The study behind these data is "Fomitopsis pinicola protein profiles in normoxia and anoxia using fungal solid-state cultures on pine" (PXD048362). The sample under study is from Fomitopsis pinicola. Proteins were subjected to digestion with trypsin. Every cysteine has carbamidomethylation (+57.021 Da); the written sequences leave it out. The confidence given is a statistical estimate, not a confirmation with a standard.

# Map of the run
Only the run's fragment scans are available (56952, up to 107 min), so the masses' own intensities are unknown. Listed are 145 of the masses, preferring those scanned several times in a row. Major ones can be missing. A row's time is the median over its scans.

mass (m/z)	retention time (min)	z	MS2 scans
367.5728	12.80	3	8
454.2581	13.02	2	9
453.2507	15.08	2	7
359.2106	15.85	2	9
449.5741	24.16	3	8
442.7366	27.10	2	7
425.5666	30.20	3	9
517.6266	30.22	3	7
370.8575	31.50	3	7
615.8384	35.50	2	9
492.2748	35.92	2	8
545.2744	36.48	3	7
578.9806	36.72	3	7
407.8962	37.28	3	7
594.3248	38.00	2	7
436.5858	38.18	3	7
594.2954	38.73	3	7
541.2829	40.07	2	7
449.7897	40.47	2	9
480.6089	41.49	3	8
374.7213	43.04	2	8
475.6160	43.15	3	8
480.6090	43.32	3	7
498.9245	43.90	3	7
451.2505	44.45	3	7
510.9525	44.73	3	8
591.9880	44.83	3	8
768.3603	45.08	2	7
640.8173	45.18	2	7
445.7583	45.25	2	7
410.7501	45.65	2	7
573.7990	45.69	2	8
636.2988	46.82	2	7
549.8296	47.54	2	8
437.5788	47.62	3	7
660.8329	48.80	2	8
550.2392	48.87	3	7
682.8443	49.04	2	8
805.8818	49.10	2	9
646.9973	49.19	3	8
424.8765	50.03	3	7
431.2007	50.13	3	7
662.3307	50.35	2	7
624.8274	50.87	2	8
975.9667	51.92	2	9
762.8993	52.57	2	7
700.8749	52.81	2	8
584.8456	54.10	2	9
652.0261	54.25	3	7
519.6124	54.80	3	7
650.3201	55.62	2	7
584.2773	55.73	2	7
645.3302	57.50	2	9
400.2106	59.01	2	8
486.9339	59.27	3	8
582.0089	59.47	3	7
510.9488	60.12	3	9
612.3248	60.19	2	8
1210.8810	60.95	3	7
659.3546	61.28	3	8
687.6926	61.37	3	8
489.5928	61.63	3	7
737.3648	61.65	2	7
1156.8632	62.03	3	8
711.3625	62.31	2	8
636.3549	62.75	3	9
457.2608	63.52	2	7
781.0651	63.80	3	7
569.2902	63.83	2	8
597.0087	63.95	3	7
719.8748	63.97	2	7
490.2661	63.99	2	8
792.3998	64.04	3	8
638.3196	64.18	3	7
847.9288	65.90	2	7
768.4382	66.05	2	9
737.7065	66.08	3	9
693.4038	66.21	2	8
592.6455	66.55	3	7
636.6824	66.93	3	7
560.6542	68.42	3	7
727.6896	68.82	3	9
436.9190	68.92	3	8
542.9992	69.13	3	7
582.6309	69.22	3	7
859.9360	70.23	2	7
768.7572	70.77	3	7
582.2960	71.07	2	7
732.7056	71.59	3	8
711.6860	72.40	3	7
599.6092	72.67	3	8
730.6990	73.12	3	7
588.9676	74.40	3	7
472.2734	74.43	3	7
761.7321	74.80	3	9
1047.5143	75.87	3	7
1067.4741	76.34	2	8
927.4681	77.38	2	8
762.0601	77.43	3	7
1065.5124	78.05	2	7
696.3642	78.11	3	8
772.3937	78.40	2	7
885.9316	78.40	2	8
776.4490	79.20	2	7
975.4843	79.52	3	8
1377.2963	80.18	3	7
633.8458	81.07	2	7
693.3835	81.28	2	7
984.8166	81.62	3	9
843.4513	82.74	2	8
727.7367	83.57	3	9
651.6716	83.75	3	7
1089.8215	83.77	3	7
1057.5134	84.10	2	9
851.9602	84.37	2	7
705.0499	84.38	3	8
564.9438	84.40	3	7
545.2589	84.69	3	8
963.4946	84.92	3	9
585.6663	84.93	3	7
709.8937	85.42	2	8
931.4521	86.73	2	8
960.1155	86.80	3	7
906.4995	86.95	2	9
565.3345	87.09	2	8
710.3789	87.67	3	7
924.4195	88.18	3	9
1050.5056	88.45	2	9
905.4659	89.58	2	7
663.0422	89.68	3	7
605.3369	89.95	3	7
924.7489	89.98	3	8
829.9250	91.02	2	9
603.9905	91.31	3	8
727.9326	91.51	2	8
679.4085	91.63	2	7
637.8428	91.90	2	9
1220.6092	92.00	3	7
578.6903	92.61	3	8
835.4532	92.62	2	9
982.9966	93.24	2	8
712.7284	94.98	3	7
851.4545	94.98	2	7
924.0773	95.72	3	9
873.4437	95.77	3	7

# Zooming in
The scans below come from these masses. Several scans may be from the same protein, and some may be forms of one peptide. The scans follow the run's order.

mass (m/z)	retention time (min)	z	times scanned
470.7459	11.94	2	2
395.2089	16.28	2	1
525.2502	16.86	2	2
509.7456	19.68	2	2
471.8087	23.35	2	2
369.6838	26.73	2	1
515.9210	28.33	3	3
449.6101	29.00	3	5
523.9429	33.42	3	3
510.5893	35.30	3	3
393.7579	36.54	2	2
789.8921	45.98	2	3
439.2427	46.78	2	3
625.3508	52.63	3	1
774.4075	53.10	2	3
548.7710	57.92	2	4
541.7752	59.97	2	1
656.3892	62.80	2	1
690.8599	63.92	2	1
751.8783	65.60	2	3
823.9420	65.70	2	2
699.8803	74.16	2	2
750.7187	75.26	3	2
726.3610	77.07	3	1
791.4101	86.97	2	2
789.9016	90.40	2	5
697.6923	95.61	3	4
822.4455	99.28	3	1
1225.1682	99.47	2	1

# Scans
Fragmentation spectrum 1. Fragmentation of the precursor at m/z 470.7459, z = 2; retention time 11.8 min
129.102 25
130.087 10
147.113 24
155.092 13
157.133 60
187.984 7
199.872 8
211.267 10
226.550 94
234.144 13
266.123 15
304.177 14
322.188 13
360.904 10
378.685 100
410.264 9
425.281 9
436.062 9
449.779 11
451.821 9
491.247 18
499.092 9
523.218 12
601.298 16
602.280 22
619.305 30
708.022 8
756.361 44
Peptide call: AIHQEQSK
Confidence: 99%
From: NAD-binding protein (FOMPIDRAFT_160588, S8FYR4, Fomitopsis schrenkii)
Peak assignments:
y(1) 147.113
y(2) 234.144
y(4) 491.247
y(5) 619.305
y(6) 756.361
y(6)^2+ 378.685
b(3) 322.188
y(1)-H2O 129.102
y(1)-NH3 130.087
y(5)-H2O 601.298
y(5)-NH3 602.280
b(3)-H2O 304.177
a(2) 157.133
internal-HQ 266.123

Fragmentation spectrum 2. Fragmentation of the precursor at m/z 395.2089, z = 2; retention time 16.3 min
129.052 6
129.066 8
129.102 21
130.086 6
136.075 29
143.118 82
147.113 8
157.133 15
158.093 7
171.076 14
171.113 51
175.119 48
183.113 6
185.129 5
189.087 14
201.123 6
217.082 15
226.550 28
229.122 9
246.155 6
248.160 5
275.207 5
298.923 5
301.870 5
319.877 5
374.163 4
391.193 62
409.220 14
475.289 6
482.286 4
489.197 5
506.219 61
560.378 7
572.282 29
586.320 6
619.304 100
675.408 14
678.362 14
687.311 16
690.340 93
Peptide call: VALDSER
Confidence: 99%
From: Coenzyme Q-binding protein COQ10 START domain-containing protein (FOMPIDRAFT_1129080, S8F608, Fomitopsis schrenkii)
Peak assignments:
y(1) 175.119
y(3) 391.193
y(4) 506.219
y(5) 619.304
y(6) 690.340
b(2) 171.113
y(1)-NH3 158.093
y(3)-NH3 374.163
y(4)-NH3 489.197
a(2) 143.118
internal-AL-CO 157.133
internal-AL 185.129
internal-SE-CO 189.087
internal-SE 217.082

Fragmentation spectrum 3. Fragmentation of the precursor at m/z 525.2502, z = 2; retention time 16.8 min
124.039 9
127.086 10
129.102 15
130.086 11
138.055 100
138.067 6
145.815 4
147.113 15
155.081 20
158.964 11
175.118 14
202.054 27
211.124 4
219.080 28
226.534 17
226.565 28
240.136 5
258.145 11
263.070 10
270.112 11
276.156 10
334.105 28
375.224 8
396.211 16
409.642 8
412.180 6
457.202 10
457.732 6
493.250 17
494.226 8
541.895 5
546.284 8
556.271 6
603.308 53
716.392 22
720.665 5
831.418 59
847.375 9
Peptide call: AM(ox)DLGGNVEK
Confidence: 99%
From: NAD-binding protein (FOMPIDRAFT_160588, S8FYR4, Fomitopsis schrenkii)
Peak assignments:
y(1) 147.113
y(2) 276.156
y(3) 375.224
y(5) 546.284
y(6) 603.308
y(7) 716.392
y(8) 831.418
b(2) 219.080
b(3) 334.105
y(1)-H2O 129.102
y(1)-NH3 130.086
y(2)-H2O 258.145
b(2)-CH4SO 155.081
precursor-CH4SO^2+ 493.250

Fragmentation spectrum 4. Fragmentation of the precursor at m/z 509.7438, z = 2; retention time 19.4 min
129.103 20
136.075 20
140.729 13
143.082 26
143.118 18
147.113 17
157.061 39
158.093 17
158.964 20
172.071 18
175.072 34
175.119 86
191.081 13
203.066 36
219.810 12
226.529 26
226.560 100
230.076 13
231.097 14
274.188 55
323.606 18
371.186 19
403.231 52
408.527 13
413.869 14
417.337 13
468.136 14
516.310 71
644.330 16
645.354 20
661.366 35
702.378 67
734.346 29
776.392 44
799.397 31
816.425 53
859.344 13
Peptide call: SDNGEIEVR
Confidence: 99%
From: Eukaryotic translation initiation factor 3 subunit F (FOMPIDRAFT_1151491, S8F2J7, Fomitopsis schrenkii)
Peak assignments:
y(1) 175.119
y(2) 274.188
y(3) 403.231
y(4) 516.310
y(5) 645.354
y(6) 702.378
y(7) 816.425
b(2) 203.066
y(1)-NH3 158.093
y(7)-NH3 799.397
a(2) 175.072
internal-NG 172.071
internal-DN 230.076

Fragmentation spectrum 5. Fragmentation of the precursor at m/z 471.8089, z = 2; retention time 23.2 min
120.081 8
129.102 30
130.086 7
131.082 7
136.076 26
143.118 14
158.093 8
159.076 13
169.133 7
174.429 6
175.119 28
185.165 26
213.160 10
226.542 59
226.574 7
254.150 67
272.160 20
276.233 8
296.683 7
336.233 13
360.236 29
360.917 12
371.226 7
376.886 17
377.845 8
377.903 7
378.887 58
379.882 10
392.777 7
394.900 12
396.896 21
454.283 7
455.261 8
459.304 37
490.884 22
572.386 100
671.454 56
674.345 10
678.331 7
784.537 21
Peptide call: GTLVLVGKR
Confidence: 85%
Other possibilities: GTLVIVGKR (confidence 15%)
I/L variants: identical fragment masses.
From: ClpP/crotonase (FOMPIDRAFT_1117410, S8ED20, Fomitopsis schrenkii)
Peak assignments, assuming the first:
y(1) 175.119
y(3) 360.236
y(4) 459.304
y(5) 572.386
y(6) 671.454
y(6)^2+ 336.233
y(7) 784.537
y(7)^2+ 392.777
b(2) 159.076
b(3) 272.160
b(4) 371.226
y(1)-NH3 158.093
b(3)-H2O 254.150
a(2) 131.082
internal-LV-CO 185.165
internal-LV 213.160

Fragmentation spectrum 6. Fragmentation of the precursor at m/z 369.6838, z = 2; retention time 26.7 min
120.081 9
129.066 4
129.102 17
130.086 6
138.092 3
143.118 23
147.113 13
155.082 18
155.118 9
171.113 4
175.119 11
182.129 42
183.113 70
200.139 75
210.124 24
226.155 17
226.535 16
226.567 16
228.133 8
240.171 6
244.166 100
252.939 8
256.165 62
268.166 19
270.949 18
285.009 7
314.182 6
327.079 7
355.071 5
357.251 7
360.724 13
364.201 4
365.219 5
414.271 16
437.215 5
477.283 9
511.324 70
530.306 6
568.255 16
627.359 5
Peptide call: no confident match

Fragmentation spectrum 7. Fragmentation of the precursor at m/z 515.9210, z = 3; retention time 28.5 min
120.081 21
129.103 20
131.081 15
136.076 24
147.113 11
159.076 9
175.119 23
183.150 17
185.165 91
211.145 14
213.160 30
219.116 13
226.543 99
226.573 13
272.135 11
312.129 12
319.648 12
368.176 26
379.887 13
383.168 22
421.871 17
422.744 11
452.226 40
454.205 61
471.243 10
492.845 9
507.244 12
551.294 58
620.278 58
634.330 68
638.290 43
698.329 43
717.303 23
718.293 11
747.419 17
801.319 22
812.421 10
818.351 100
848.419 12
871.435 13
Peptide call: SSHAAPSPLM(ox)VYNR
Confidence: 99%
From: NAD-binding protein (FOMPIDRAFT_160588, S8FYR4, Fomitopsis schrenkii)
Peak assignments:
y(1) 175.119
y(3) 452.226
y(4) 551.294
y(5) 698.329
b(3) 312.129
b(4) 383.168
b(5) 454.205
b(7) 638.290
b(7)^2+ 319.648
b(8)^2+ 368.176
b(9) 848.419
y(2)-NH3 272.135
y(5)-CH4SO 634.330
y(6)-CH4SO 747.419
b(7)-H2O 620.278
imm Y 136.076

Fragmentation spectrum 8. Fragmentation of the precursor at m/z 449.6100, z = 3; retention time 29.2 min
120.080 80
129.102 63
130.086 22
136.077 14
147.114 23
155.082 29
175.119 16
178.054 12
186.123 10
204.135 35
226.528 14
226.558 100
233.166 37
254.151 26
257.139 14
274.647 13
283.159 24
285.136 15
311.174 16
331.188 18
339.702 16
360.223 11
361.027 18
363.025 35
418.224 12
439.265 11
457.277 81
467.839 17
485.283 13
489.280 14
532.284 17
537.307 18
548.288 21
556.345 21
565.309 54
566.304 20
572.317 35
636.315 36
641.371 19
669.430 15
Peptide call: KEVAHILVPGVGK
Confidence: 99%
From: NAD-binding protein (FOMPIDRAFT_160588, S8FYR4, Fomitopsis schrenkii)
Peak assignments:
y(1) 147.114
y(2) 204.135
y(4) 360.223
y(5) 457.277
y(6) 556.345
y(7) 669.430
b(5) 565.309
b(5)^2+ 283.159
b(6)^2+ 339.702
y(1)-H2O 129.102
y(1)-NH3 130.086
y(2)-H2O 186.123
b(5)-NH3 548.288
b(5)-NH3^2+ 274.647
b(6)-NH3^2+ 331.188
internal-VPG 254.151
internal-PGVG 311.174

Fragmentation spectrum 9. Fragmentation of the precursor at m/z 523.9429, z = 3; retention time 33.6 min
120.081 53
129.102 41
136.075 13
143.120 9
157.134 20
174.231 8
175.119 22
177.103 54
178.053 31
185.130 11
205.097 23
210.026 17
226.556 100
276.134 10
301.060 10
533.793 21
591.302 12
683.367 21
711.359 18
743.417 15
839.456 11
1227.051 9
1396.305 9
Peptide call: GFAIDGGLKDANHVR
Confidence: 99%
From: NAD-binding protein (FOMPIDRAFT_160588, S8FYR4, Fomitopsis schrenkii)
Peak assignments:
y(1) 175.119
y(6) 711.359
y(7) 839.456
y(10)^2+ 533.793
y(11)^2+ 591.302
y(13)^2+ 683.367
b(2) 205.097
b(3) 276.134
a(2) 177.103
internal-AI-CO 157.134
internal-AI 185.130
imm F 120.081

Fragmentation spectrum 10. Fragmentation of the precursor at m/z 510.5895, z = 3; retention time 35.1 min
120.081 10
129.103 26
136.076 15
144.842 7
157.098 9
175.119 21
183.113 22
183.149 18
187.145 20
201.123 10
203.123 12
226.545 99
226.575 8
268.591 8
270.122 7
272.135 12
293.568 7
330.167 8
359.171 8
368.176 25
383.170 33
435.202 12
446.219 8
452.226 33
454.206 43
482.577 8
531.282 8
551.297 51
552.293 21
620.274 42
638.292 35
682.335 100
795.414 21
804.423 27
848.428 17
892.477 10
Against scan 7, the neutral mass is about 15.99 Da lighter. Recurring here: that scan's b(4), b(5), b(7), b(8)^2+, b(9), y(1), y(3) and y(4). Shifted by that mass: scan 7's y(5) to 682.335.
Peptide call: SSHAAPSPLMVYNR
Confidence: 99%
From: NAD-binding protein (FOMPIDRAFT_160588, S8FYR4, Fomitopsis schrenkii)
Peak assignments:
y(1) 175.119
y(3) 452.226
y(4) 551.297
y(5) 682.335
y(6) 795.414
y(7) 892.477
b(4) 383.170
b(5) 454.206
b(7) 638.292
b(8)^2+ 368.176
b(9) 848.428
y(2)-NH3 272.135
y(3)-NH3 435.202
b(7)-H2O 620.274
b(8)-H2O^2+ 359.171
imm Y 136.076

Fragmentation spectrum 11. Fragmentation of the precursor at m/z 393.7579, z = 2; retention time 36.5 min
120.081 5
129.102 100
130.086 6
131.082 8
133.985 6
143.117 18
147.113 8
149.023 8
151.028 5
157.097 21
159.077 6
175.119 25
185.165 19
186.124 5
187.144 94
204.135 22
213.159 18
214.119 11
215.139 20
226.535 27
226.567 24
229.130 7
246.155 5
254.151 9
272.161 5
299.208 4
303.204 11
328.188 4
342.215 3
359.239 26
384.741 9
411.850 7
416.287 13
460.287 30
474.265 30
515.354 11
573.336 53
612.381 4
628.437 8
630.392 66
Compared with scan 5, the neutral mass is about 156.10 Da lighter. Recurring here: scan 5's b(2) and b(3). Shifted by that mass: scan 5's y(3) to 204.135 (y(2) here), y(4) to 303.204 (y(3) here), y(5) to 416.287 (y(4) here), y(6) to 515.354 (y(5) here), y(7) to 628.437 (y(6) here).
Peptide call: GTLVLVGK
Confidence: 75%
Other possibilities: GTLVIVGK (confidence 15%)
I/L variants: identical fragment masses.
From: ClpP/crotonase (FOMPIDRAFT_1117410, S8ED20, Fomitopsis schrenkii)
Peak assignments, assuming the first:
y(1) 147.113
y(2) 204.135
y(3) 303.204
y(4) 416.287
y(5) 515.354
y(6) 628.437
b(2) 159.077
b(3) 272.161
y(1)-H2O 129.102
y(1)-NH3 130.086
y(2)-H2O 186.124
b(3)-H2O 254.151
a(2) 131.082

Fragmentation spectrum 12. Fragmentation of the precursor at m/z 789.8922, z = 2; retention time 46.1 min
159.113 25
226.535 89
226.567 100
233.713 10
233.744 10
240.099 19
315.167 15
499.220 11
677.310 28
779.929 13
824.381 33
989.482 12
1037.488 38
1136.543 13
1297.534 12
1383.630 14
Peptide call: SVQQVNVFSDDAAAK
Confidence: 90%
From: ClpP/crotonase (FOMPIDRAFT_1117410, S8ED20, Fomitopsis schrenkii)
Peak assignments:
y(7) 677.310
y(8) 824.381
y(10) 1037.488
y(11) 1136.543
b(3) 315.167
a(2) 159.113

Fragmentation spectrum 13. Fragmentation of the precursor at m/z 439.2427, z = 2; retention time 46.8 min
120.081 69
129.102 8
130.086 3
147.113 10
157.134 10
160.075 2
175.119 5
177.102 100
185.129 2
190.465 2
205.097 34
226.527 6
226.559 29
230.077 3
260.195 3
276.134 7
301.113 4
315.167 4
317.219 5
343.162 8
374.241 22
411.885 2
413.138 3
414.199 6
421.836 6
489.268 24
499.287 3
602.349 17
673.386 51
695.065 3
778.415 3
Peptide call: GFAIDGGLK
Confidence: 99%
From: NAD-binding protein (FOMPIDRAFT_160588, S8FYR4, Fomitopsis schrenkii)
Peak assignments:
y(1) 147.113
y(2) 260.195
y(3) 317.219
y(4) 374.241
y(5) 489.268
y(6) 602.349
y(7) 673.386
b(2) 205.097
b(3) 276.134
y(1)-H2O 129.102
y(1)-NH3 130.086
a(2) 177.102
internal-AI-CO 157.134
internal-AI 185.129
internal-DGG 230.077
internal-IDGG 343.162
imm F 120.081

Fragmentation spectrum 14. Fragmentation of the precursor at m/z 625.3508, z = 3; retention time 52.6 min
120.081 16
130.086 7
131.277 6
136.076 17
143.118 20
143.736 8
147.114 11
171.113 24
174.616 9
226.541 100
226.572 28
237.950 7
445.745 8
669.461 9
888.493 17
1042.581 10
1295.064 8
Peptide call: VAAGLDAFSSSAQPVKVVK
Confidence: 60%
From: NAD-binding protein (FOMPIDRAFT_160588, S8FYR4, Fomitopsis schrenkii), if the peptide is right
Peak assignments:
y(1) 147.114
y(6) 669.461
b(2) 171.113
y(1)-NH3 130.086
a(2) 143.118
imm F 120.081

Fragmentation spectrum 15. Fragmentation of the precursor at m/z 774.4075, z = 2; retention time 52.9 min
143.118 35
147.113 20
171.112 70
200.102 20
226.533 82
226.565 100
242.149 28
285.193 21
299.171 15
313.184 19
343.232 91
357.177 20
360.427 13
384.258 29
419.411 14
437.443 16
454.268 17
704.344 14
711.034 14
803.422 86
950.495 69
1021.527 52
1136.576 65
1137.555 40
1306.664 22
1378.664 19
Peptide call: VAAGLDAFSSSAQPVK
Confidence: 99%
From: NAD-binding protein (FOMPIDRAFT_160588, S8FYR4, Fomitopsis schrenkii)
Peak assignments:
y(1) 147.113
y(3) 343.232
y(8) 803.422
y(9) 950.495
y(10) 1021.527
y(13) 1306.664
b(2) 171.112
b(3) 242.149
b(4) 299.171
y(4)-NH3 454.268
a(2) 143.118
internal-AQ 200.102
internal-AAGL 313.184
internal-AGLD 357.177

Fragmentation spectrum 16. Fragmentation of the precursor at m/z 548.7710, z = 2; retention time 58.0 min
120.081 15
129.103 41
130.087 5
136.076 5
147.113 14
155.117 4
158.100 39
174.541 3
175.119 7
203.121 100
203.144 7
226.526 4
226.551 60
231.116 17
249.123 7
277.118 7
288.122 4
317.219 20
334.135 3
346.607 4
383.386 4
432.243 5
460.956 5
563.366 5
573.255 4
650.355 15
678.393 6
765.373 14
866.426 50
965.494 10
Peptide call: MVTDAFDGLK
Confidence: 99%
From: NAD-binding protein (FOMPIDRAFT_160588, S8FYR4, Fomitopsis schrenkii)
Peak assignments:
y(1) 147.113
y(3) 317.219
y(4) 432.243
y(6) 650.355
y(7) 765.373
y(8) 866.426
y(9) 965.494
b(2) 231.116
y(1)-H2O 129.103
y(1)-NH3 130.087
a(2) 203.121
internal-TDA 288.122
imm F 120.081

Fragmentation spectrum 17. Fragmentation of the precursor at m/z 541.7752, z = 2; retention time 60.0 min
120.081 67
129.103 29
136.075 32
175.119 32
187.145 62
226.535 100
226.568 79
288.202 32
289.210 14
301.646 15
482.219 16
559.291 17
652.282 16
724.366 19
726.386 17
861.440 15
Peptide call: no reliable match

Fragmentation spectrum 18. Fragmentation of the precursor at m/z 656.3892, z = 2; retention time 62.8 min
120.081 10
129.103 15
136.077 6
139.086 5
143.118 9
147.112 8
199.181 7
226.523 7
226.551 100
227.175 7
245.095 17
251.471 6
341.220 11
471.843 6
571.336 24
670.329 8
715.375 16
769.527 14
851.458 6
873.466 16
Peptide call: none found

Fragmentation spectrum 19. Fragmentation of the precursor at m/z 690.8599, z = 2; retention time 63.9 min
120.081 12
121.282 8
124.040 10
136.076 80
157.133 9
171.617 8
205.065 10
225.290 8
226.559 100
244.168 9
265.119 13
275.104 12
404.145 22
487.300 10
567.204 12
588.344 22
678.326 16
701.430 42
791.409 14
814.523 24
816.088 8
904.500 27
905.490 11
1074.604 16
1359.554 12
Peptide call: unidentified

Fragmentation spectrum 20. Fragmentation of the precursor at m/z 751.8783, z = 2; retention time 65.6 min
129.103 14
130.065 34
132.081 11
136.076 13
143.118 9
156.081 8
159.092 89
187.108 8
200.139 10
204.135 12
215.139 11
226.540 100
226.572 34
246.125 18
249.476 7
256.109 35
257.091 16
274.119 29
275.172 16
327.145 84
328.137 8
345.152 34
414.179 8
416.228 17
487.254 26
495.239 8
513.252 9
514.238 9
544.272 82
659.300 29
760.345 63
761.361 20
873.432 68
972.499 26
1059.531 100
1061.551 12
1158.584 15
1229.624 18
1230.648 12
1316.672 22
Peptide call: WSAVSVITDGPDAGK
Confidence: 99%
From: Coenzyme Q-binding protein COQ10 START domain-containing protein (FOMPIDRAFT_1129080, S8F608, Fomitopsis schrenkii)
Peak assignments:
y(2) 204.135
y(3) 275.172
y(5) 487.254
y(6) 544.272
y(7) 659.300
y(8) 760.345
y(9) 873.432
y(10) 972.499
y(11) 1059.531
y(13) 1229.624
y(14) 1316.672
b(2) 274.119
b(3) 345.152
y(1)-H2O 129.103
y(2)-NH3 187.108
b(2)-H2O 256.109
b(3)-H2O 327.145
b(5)-H2O 513.252
a(2) 246.125
internal-IT 215.139
imm W 159.092

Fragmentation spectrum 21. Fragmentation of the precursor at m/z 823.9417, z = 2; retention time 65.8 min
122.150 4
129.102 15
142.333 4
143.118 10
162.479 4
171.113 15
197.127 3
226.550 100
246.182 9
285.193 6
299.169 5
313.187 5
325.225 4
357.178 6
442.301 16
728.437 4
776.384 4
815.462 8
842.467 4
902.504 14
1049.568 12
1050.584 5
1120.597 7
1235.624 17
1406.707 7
Relative to scan 15, this peptide measures about 99.07 Da heavier. The peaks in common include that scan's b(2) and b(4). Moved by the same mass: scan 15's y(1) to 246.182 (y(2) here), y(3) to 442.301 (y(4) here), y(8) to 902.504 (y(9) here), y(9) to 1049.568 (y(10) here), y(10) to 1120.597 (y(11) here).
Peptide call: VAAGLDAFSSSAQPVKV
Confidence: 99%
From: NAD-binding protein (FOMPIDRAFT_160588, S8FYR4, Fomitopsis schrenkii)
Peak assignments:
y(2) 246.182
y(4) 442.301
y(7) 728.437
y(8) 815.462
y(9) 902.504
y(10) 1049.568
y(11) 1120.597
y(12) 1235.624
b(2) 171.113
b(4) 299.169
a(2) 143.118
internal-PV 197.127
internal-AAGL 313.187
internal-PVK 325.225
internal-AGLD 357.178

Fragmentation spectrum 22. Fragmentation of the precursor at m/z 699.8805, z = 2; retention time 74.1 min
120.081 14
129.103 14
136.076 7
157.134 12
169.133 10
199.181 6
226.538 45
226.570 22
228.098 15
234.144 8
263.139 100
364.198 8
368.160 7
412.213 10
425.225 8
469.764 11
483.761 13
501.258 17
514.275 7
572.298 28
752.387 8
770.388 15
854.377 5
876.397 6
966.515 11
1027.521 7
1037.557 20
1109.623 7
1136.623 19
Peptide call: unidentified

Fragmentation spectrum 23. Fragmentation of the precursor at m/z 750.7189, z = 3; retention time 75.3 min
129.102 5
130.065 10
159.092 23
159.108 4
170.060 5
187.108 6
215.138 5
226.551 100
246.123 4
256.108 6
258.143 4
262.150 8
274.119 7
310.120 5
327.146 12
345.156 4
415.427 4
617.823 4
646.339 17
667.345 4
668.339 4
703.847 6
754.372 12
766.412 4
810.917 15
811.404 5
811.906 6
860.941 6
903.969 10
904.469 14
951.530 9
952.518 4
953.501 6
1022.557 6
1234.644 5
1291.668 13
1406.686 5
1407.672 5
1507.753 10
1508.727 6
Relative to scan 20, the neutral mass is about 747.39 Da heavier. The peaks in common include that scan's b(2) and b(3). Moved by the same mass: scan 20's y(2) to 951.530 (y(8) here), y(3) to 1022.557 (y(9) here), y(5) to 1234.644 (y(11) here), y(6) to 1291.668 (y(12) here), y(7) to 1406.686 (y(13) here).
Peptide call: WSAVSVITDGPDAGKVLYESR
Confidence: 99%
From: Coenzyme Q-binding protein COQ10 START domain-containing protein (FOMPIDRAFT_1129080, S8F608, Fomitopsis schrenkii)
Peak assignments:
y(2) 262.150
y(5) 667.345
y(6) 766.412
y(8) 951.530
y(9) 1022.557
y(11) 1234.644
y(11)^2+ 617.823
y(12) 1291.668
y(12)^2+ 646.339
y(13) 1406.686
y(13)^2+ 703.847
y(14) 1507.753
y(14)^2+ 754.372
y(15)^2+ 810.917
y(17)^2+ 903.969
y(18)^2+ 953.501
b(2) 274.119
b(3) 345.156
b(2)-H2O 256.108
b(3)-H2O 327.146
a(2) 246.123
internal-VS 187.108
internal-IT 215.138
internal-SAV 258.143
imm W 159.092
y(17)^2+ isotope 904.469

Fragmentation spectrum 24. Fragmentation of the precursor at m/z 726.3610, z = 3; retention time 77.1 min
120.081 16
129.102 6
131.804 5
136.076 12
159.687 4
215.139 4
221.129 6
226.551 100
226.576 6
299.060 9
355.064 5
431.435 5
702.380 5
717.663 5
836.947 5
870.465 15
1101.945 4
Peptide call: FTEQFVSHALM(ox)PALDAVER
Confidence: 60%
From: ClpP/crotonase (FOMPIDRAFT_1117410, S8ED20, Fomitopsis schrenkii), if the peptide is right
Peak assignments:
y(6) 702.380
y(8) 870.465
a(2) 221.129
imm F 120.081

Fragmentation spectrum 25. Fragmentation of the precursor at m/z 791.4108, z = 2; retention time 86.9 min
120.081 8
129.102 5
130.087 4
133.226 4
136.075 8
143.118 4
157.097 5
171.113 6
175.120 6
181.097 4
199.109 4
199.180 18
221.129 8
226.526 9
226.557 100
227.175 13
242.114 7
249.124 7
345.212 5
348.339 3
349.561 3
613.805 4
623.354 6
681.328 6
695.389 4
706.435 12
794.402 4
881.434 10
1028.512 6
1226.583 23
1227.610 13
Peptide call: LLEPTFSLETFER
Confidence: 99%
From: Mitochondrial import inner membrane translocase subunit TIM44 (FOMPIDRAFT_1121152, S8ECS0, Fomitopsis schrenkii)
Peak assignments:
y(1) 175.120
y(5) 681.328
y(6) 794.402
y(7) 881.434
y(8) 1028.512
y(10) 1226.583
y(10)^2+ 613.805
b(2) 227.175
a(2) 199.180
imm F 120.081

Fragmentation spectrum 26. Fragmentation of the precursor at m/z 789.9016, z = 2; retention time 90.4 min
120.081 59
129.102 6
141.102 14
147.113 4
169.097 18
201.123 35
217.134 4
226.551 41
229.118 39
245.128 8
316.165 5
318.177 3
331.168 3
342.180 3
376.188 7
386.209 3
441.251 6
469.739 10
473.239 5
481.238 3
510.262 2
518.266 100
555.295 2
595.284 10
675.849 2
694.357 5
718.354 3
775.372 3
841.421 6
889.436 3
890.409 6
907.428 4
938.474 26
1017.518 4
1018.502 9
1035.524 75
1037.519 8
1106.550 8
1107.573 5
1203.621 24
Peptide call: DLFPAPPFVNYGNK
Confidence: 99%
From: NAD-binding protein (FOMPIDRAFT_160588, S8FYR4, Fomitopsis schrenkii)
Peak assignments:
y(1) 147.113
y(3) 318.177
y(4) 481.238
y(5) 595.284
y(6) 694.357
y(7) 841.421
y(8) 938.474
y(8)^2+ 469.739
y(9) 1035.524
y(9)^2+ 518.266
y(10) 1106.550
y(11) 1203.621
y(12)^2+ 675.849
b(2) 229.118
b(3) 376.188
b(4) 473.239
y(1)-H2O 129.102
y(9)-NH3 1018.502
a(2) 201.123
internal-PA-CO 141.102
internal-PA 169.097
internal-FP-CO 217.134
internal-FP 245.128
internal-FPA 316.165
internal-PPF 342.180
internal-PPFV 441.251
internal-PPFVN 555.295
internal-PPFVNY 718.354
imm F 120.081

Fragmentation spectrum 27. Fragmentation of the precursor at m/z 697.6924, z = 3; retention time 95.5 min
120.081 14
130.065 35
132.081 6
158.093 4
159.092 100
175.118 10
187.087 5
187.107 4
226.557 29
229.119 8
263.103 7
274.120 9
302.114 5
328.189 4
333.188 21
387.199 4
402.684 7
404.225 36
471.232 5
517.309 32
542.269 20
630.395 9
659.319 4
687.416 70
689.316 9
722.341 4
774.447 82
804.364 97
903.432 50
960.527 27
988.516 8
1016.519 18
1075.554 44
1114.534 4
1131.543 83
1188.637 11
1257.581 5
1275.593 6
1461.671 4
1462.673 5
Peptide call: RGEQAFDVLDWSGLIAGTR
Confidence: 99%
From: NAD-binding protein (FOMPIDRAFT_160588, S8FYR4, Fomitopsis schrenkii)
Peak assignments:
y(1) 175.118
y(3) 333.188
y(4) 404.225
y(5) 517.309
y(6) 630.395
y(7) 687.416
y(8) 774.447
y(9) 960.527
y(10) 1075.554
y(11) 1188.637
b(4) 471.232
b(5) 542.269
b(7) 804.364
b(7)^2+ 402.684
b(8) 903.432
b(9) 1016.519
b(10) 1131.543
b(11)^2+ 659.319
b(13) 1461.671
y(1)-NH3 158.093
y(4)-NH3 387.199
b(13)-H2O^2+ 722.341
a(9) 988.516
internal-LD 229.119
internal-FD 263.103
internal-WS 274.120
internal-DW 302.114
internal-DVL 328.189
imm F 120.081
imm W 159.092
b(13) isotope 1462.673

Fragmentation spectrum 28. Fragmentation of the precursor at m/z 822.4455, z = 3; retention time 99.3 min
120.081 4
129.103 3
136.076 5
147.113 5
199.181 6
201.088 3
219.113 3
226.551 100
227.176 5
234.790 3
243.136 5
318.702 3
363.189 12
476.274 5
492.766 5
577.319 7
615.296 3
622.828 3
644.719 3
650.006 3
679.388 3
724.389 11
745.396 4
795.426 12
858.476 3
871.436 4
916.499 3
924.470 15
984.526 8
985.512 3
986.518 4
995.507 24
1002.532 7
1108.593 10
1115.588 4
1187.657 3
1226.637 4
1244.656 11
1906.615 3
Peptide call: LIGNSM(ox)ILGSLEILAEAFTLSEK
Confidence: 99%
From: NAD-binding protein (FOMPIDRAFT_160588, S8FYR4, Fomitopsis schrenkii)
Peak assignments:
y(1) 147.113
y(3) 363.189
y(4) 476.274
y(5) 577.319
y(6) 724.389
y(7) 795.426
y(8) 924.470
y(9) 995.507
y(10) 1108.593
b(2) 227.176
b(7) 745.396
b(8) 858.476
b(10) 1002.532
b(12) 1244.656
y(1)-H2O 129.103
b(10)-H2O 984.526
b(10)-NH3 985.512
b(12)-H2O 1226.637
a(2) 199.181
internal-AE 201.088
internal-AF 219.113
internal-LE 243.136
imm F 120.081

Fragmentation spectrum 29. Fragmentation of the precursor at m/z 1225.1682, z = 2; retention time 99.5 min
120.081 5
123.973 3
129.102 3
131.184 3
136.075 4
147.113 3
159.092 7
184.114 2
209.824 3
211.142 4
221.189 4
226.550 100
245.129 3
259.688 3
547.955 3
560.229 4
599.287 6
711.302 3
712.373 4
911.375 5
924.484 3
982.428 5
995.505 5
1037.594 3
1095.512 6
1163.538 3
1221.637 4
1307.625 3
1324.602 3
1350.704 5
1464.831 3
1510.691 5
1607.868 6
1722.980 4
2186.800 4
Relative to scan 28, the neutral mass is about 15.99 Da lighter. The peaks in common include that scan's y(1), y(8) and y(9).
Peptide call: LIGNSMILGSLEILAEAFTLSEK
Confidence: 60%
From: NAD-binding protein (FOMPIDRAFT_160588, S8FYR4, Fomitopsis schrenkii), if the peptide is right
Peak assignments:
y(1) 147.113
y(8) 924.484
y(9) 995.505
y(12) 1350.704
y(15) 1607.868
y(1)-H2O 129.102
b(6)-NH3 599.287
b(7)-NH3 712.373
imm F 120.081

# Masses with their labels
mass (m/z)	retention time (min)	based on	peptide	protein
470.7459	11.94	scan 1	AIHQEQSK	NAD-binding protein (S8FYR4)
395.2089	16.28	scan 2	VALDSER	Coenzyme Q-binding protein COQ10 START domain-containing protein (S8F608)
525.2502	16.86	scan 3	AM(ox)DLGGNVEK	NAD-binding protein (S8FYR4)
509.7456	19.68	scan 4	SDNGEIEVR	Eukaryotic translation initiation factor 3 subunit F (S8F2J7)
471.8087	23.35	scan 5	GTLVLVGKR	ClpP/crotonase (S8ED20)
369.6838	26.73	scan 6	no label	-
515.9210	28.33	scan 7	SSHAAPSPLM(ox)VYNR	NAD-binding protein (S8FYR4)
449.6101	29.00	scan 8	KEVAHILVPGVGK	NAD-binding protein (S8FYR4)
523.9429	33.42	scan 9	GFAIDGGLKDANHVR	NAD-binding protein (S8FYR4)
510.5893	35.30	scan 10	SSHAAPSPLMVYNR	NAD-binding protein (S8FYR4)
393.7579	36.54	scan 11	GTLVLVGK (I or L uncertain)	ClpP/crotonase (S8ED20)
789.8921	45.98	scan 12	SVQQVNVFSDDAAAK	ClpP/crotonase (S8ED20)
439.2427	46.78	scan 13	GFAIDGGLK	NAD-binding protein (S8FYR4)
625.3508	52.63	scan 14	VAAGLDAFSSSAQPVKVVK (uncertain)	NAD-binding protein (S8FYR4), if the peptide is right
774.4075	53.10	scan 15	VAAGLDAFSSSAQPVK	NAD-binding protein (S8FYR4)
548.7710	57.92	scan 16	MVTDAFDGLK	NAD-binding protein (S8FYR4)
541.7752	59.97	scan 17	no label	-
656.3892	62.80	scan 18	no label	-
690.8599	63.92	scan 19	no label	-
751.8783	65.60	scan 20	WSAVSVITDGPDAGK	Coenzyme Q-binding protein COQ10 START domain-containing protein (S8F608)
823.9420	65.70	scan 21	VAAGLDAFSSSAQPVKV	NAD-binding protein (S8FYR4)
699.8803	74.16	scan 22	no label	-
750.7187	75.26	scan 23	WSAVSVITDGPDAGKVLYESR	Coenzyme Q-binding protein COQ10 START domain-containing protein (S8F608)
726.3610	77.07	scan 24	FTEQFVSHALM(ox)PALDAVER (uncertain)	ClpP/crotonase (S8ED20), if the peptide is right
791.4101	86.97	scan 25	LLEPTFSLETFER	Mitochondrial import inner membrane translocase subunit TIM44 (S8ECS0)
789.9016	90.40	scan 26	DLFPAPPFVNYGNK	NAD-binding protein (S8FYR4)
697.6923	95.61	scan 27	RGEQAFDVLDWSGLIAGTR	NAD-binding protein (S8FYR4)
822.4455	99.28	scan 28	LIGNSM(ox)ILGSLEILAEAFTLSEK	NAD-binding protein (S8FYR4)
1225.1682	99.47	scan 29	LIGNSMILGSLEILAEAFTLSEK (uncertain)	NAD-binding protein (S8FYR4), if the peptide is right

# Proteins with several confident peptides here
- Scans 1, 3, 7, 8, 9, 10, 13, 15, 16, 21, 26, 27 and 28: 12 peptides of NAD-binding protein (FOMPIDRAFT_160588, S8FYR4, Fomitopsis schrenkii). These scans cover residues 48-61, 181-193, 195-204, 210-232, 246-284 and 309-352 of its 355 residues. Scans 14 and 29 may belong here too.
- Scans 2, 20 and 23: 3 peptides of Coenzyme Q-binding protein COQ10 START domain-containing protein (FOMPIDRAFT_1129080, S8F608, Fomitopsis schrenkii). These scans cover residues 145-172 of its 211 residues.
- Scans 5, 11 and 12: 3 peptides of ClpP/crotonase (FOMPIDRAFT_1117410, S8ED20, Fomitopsis schrenkii). These scans cover residues 74-82 and 259-273 of its 276 residues. Scan 24 may belong here too.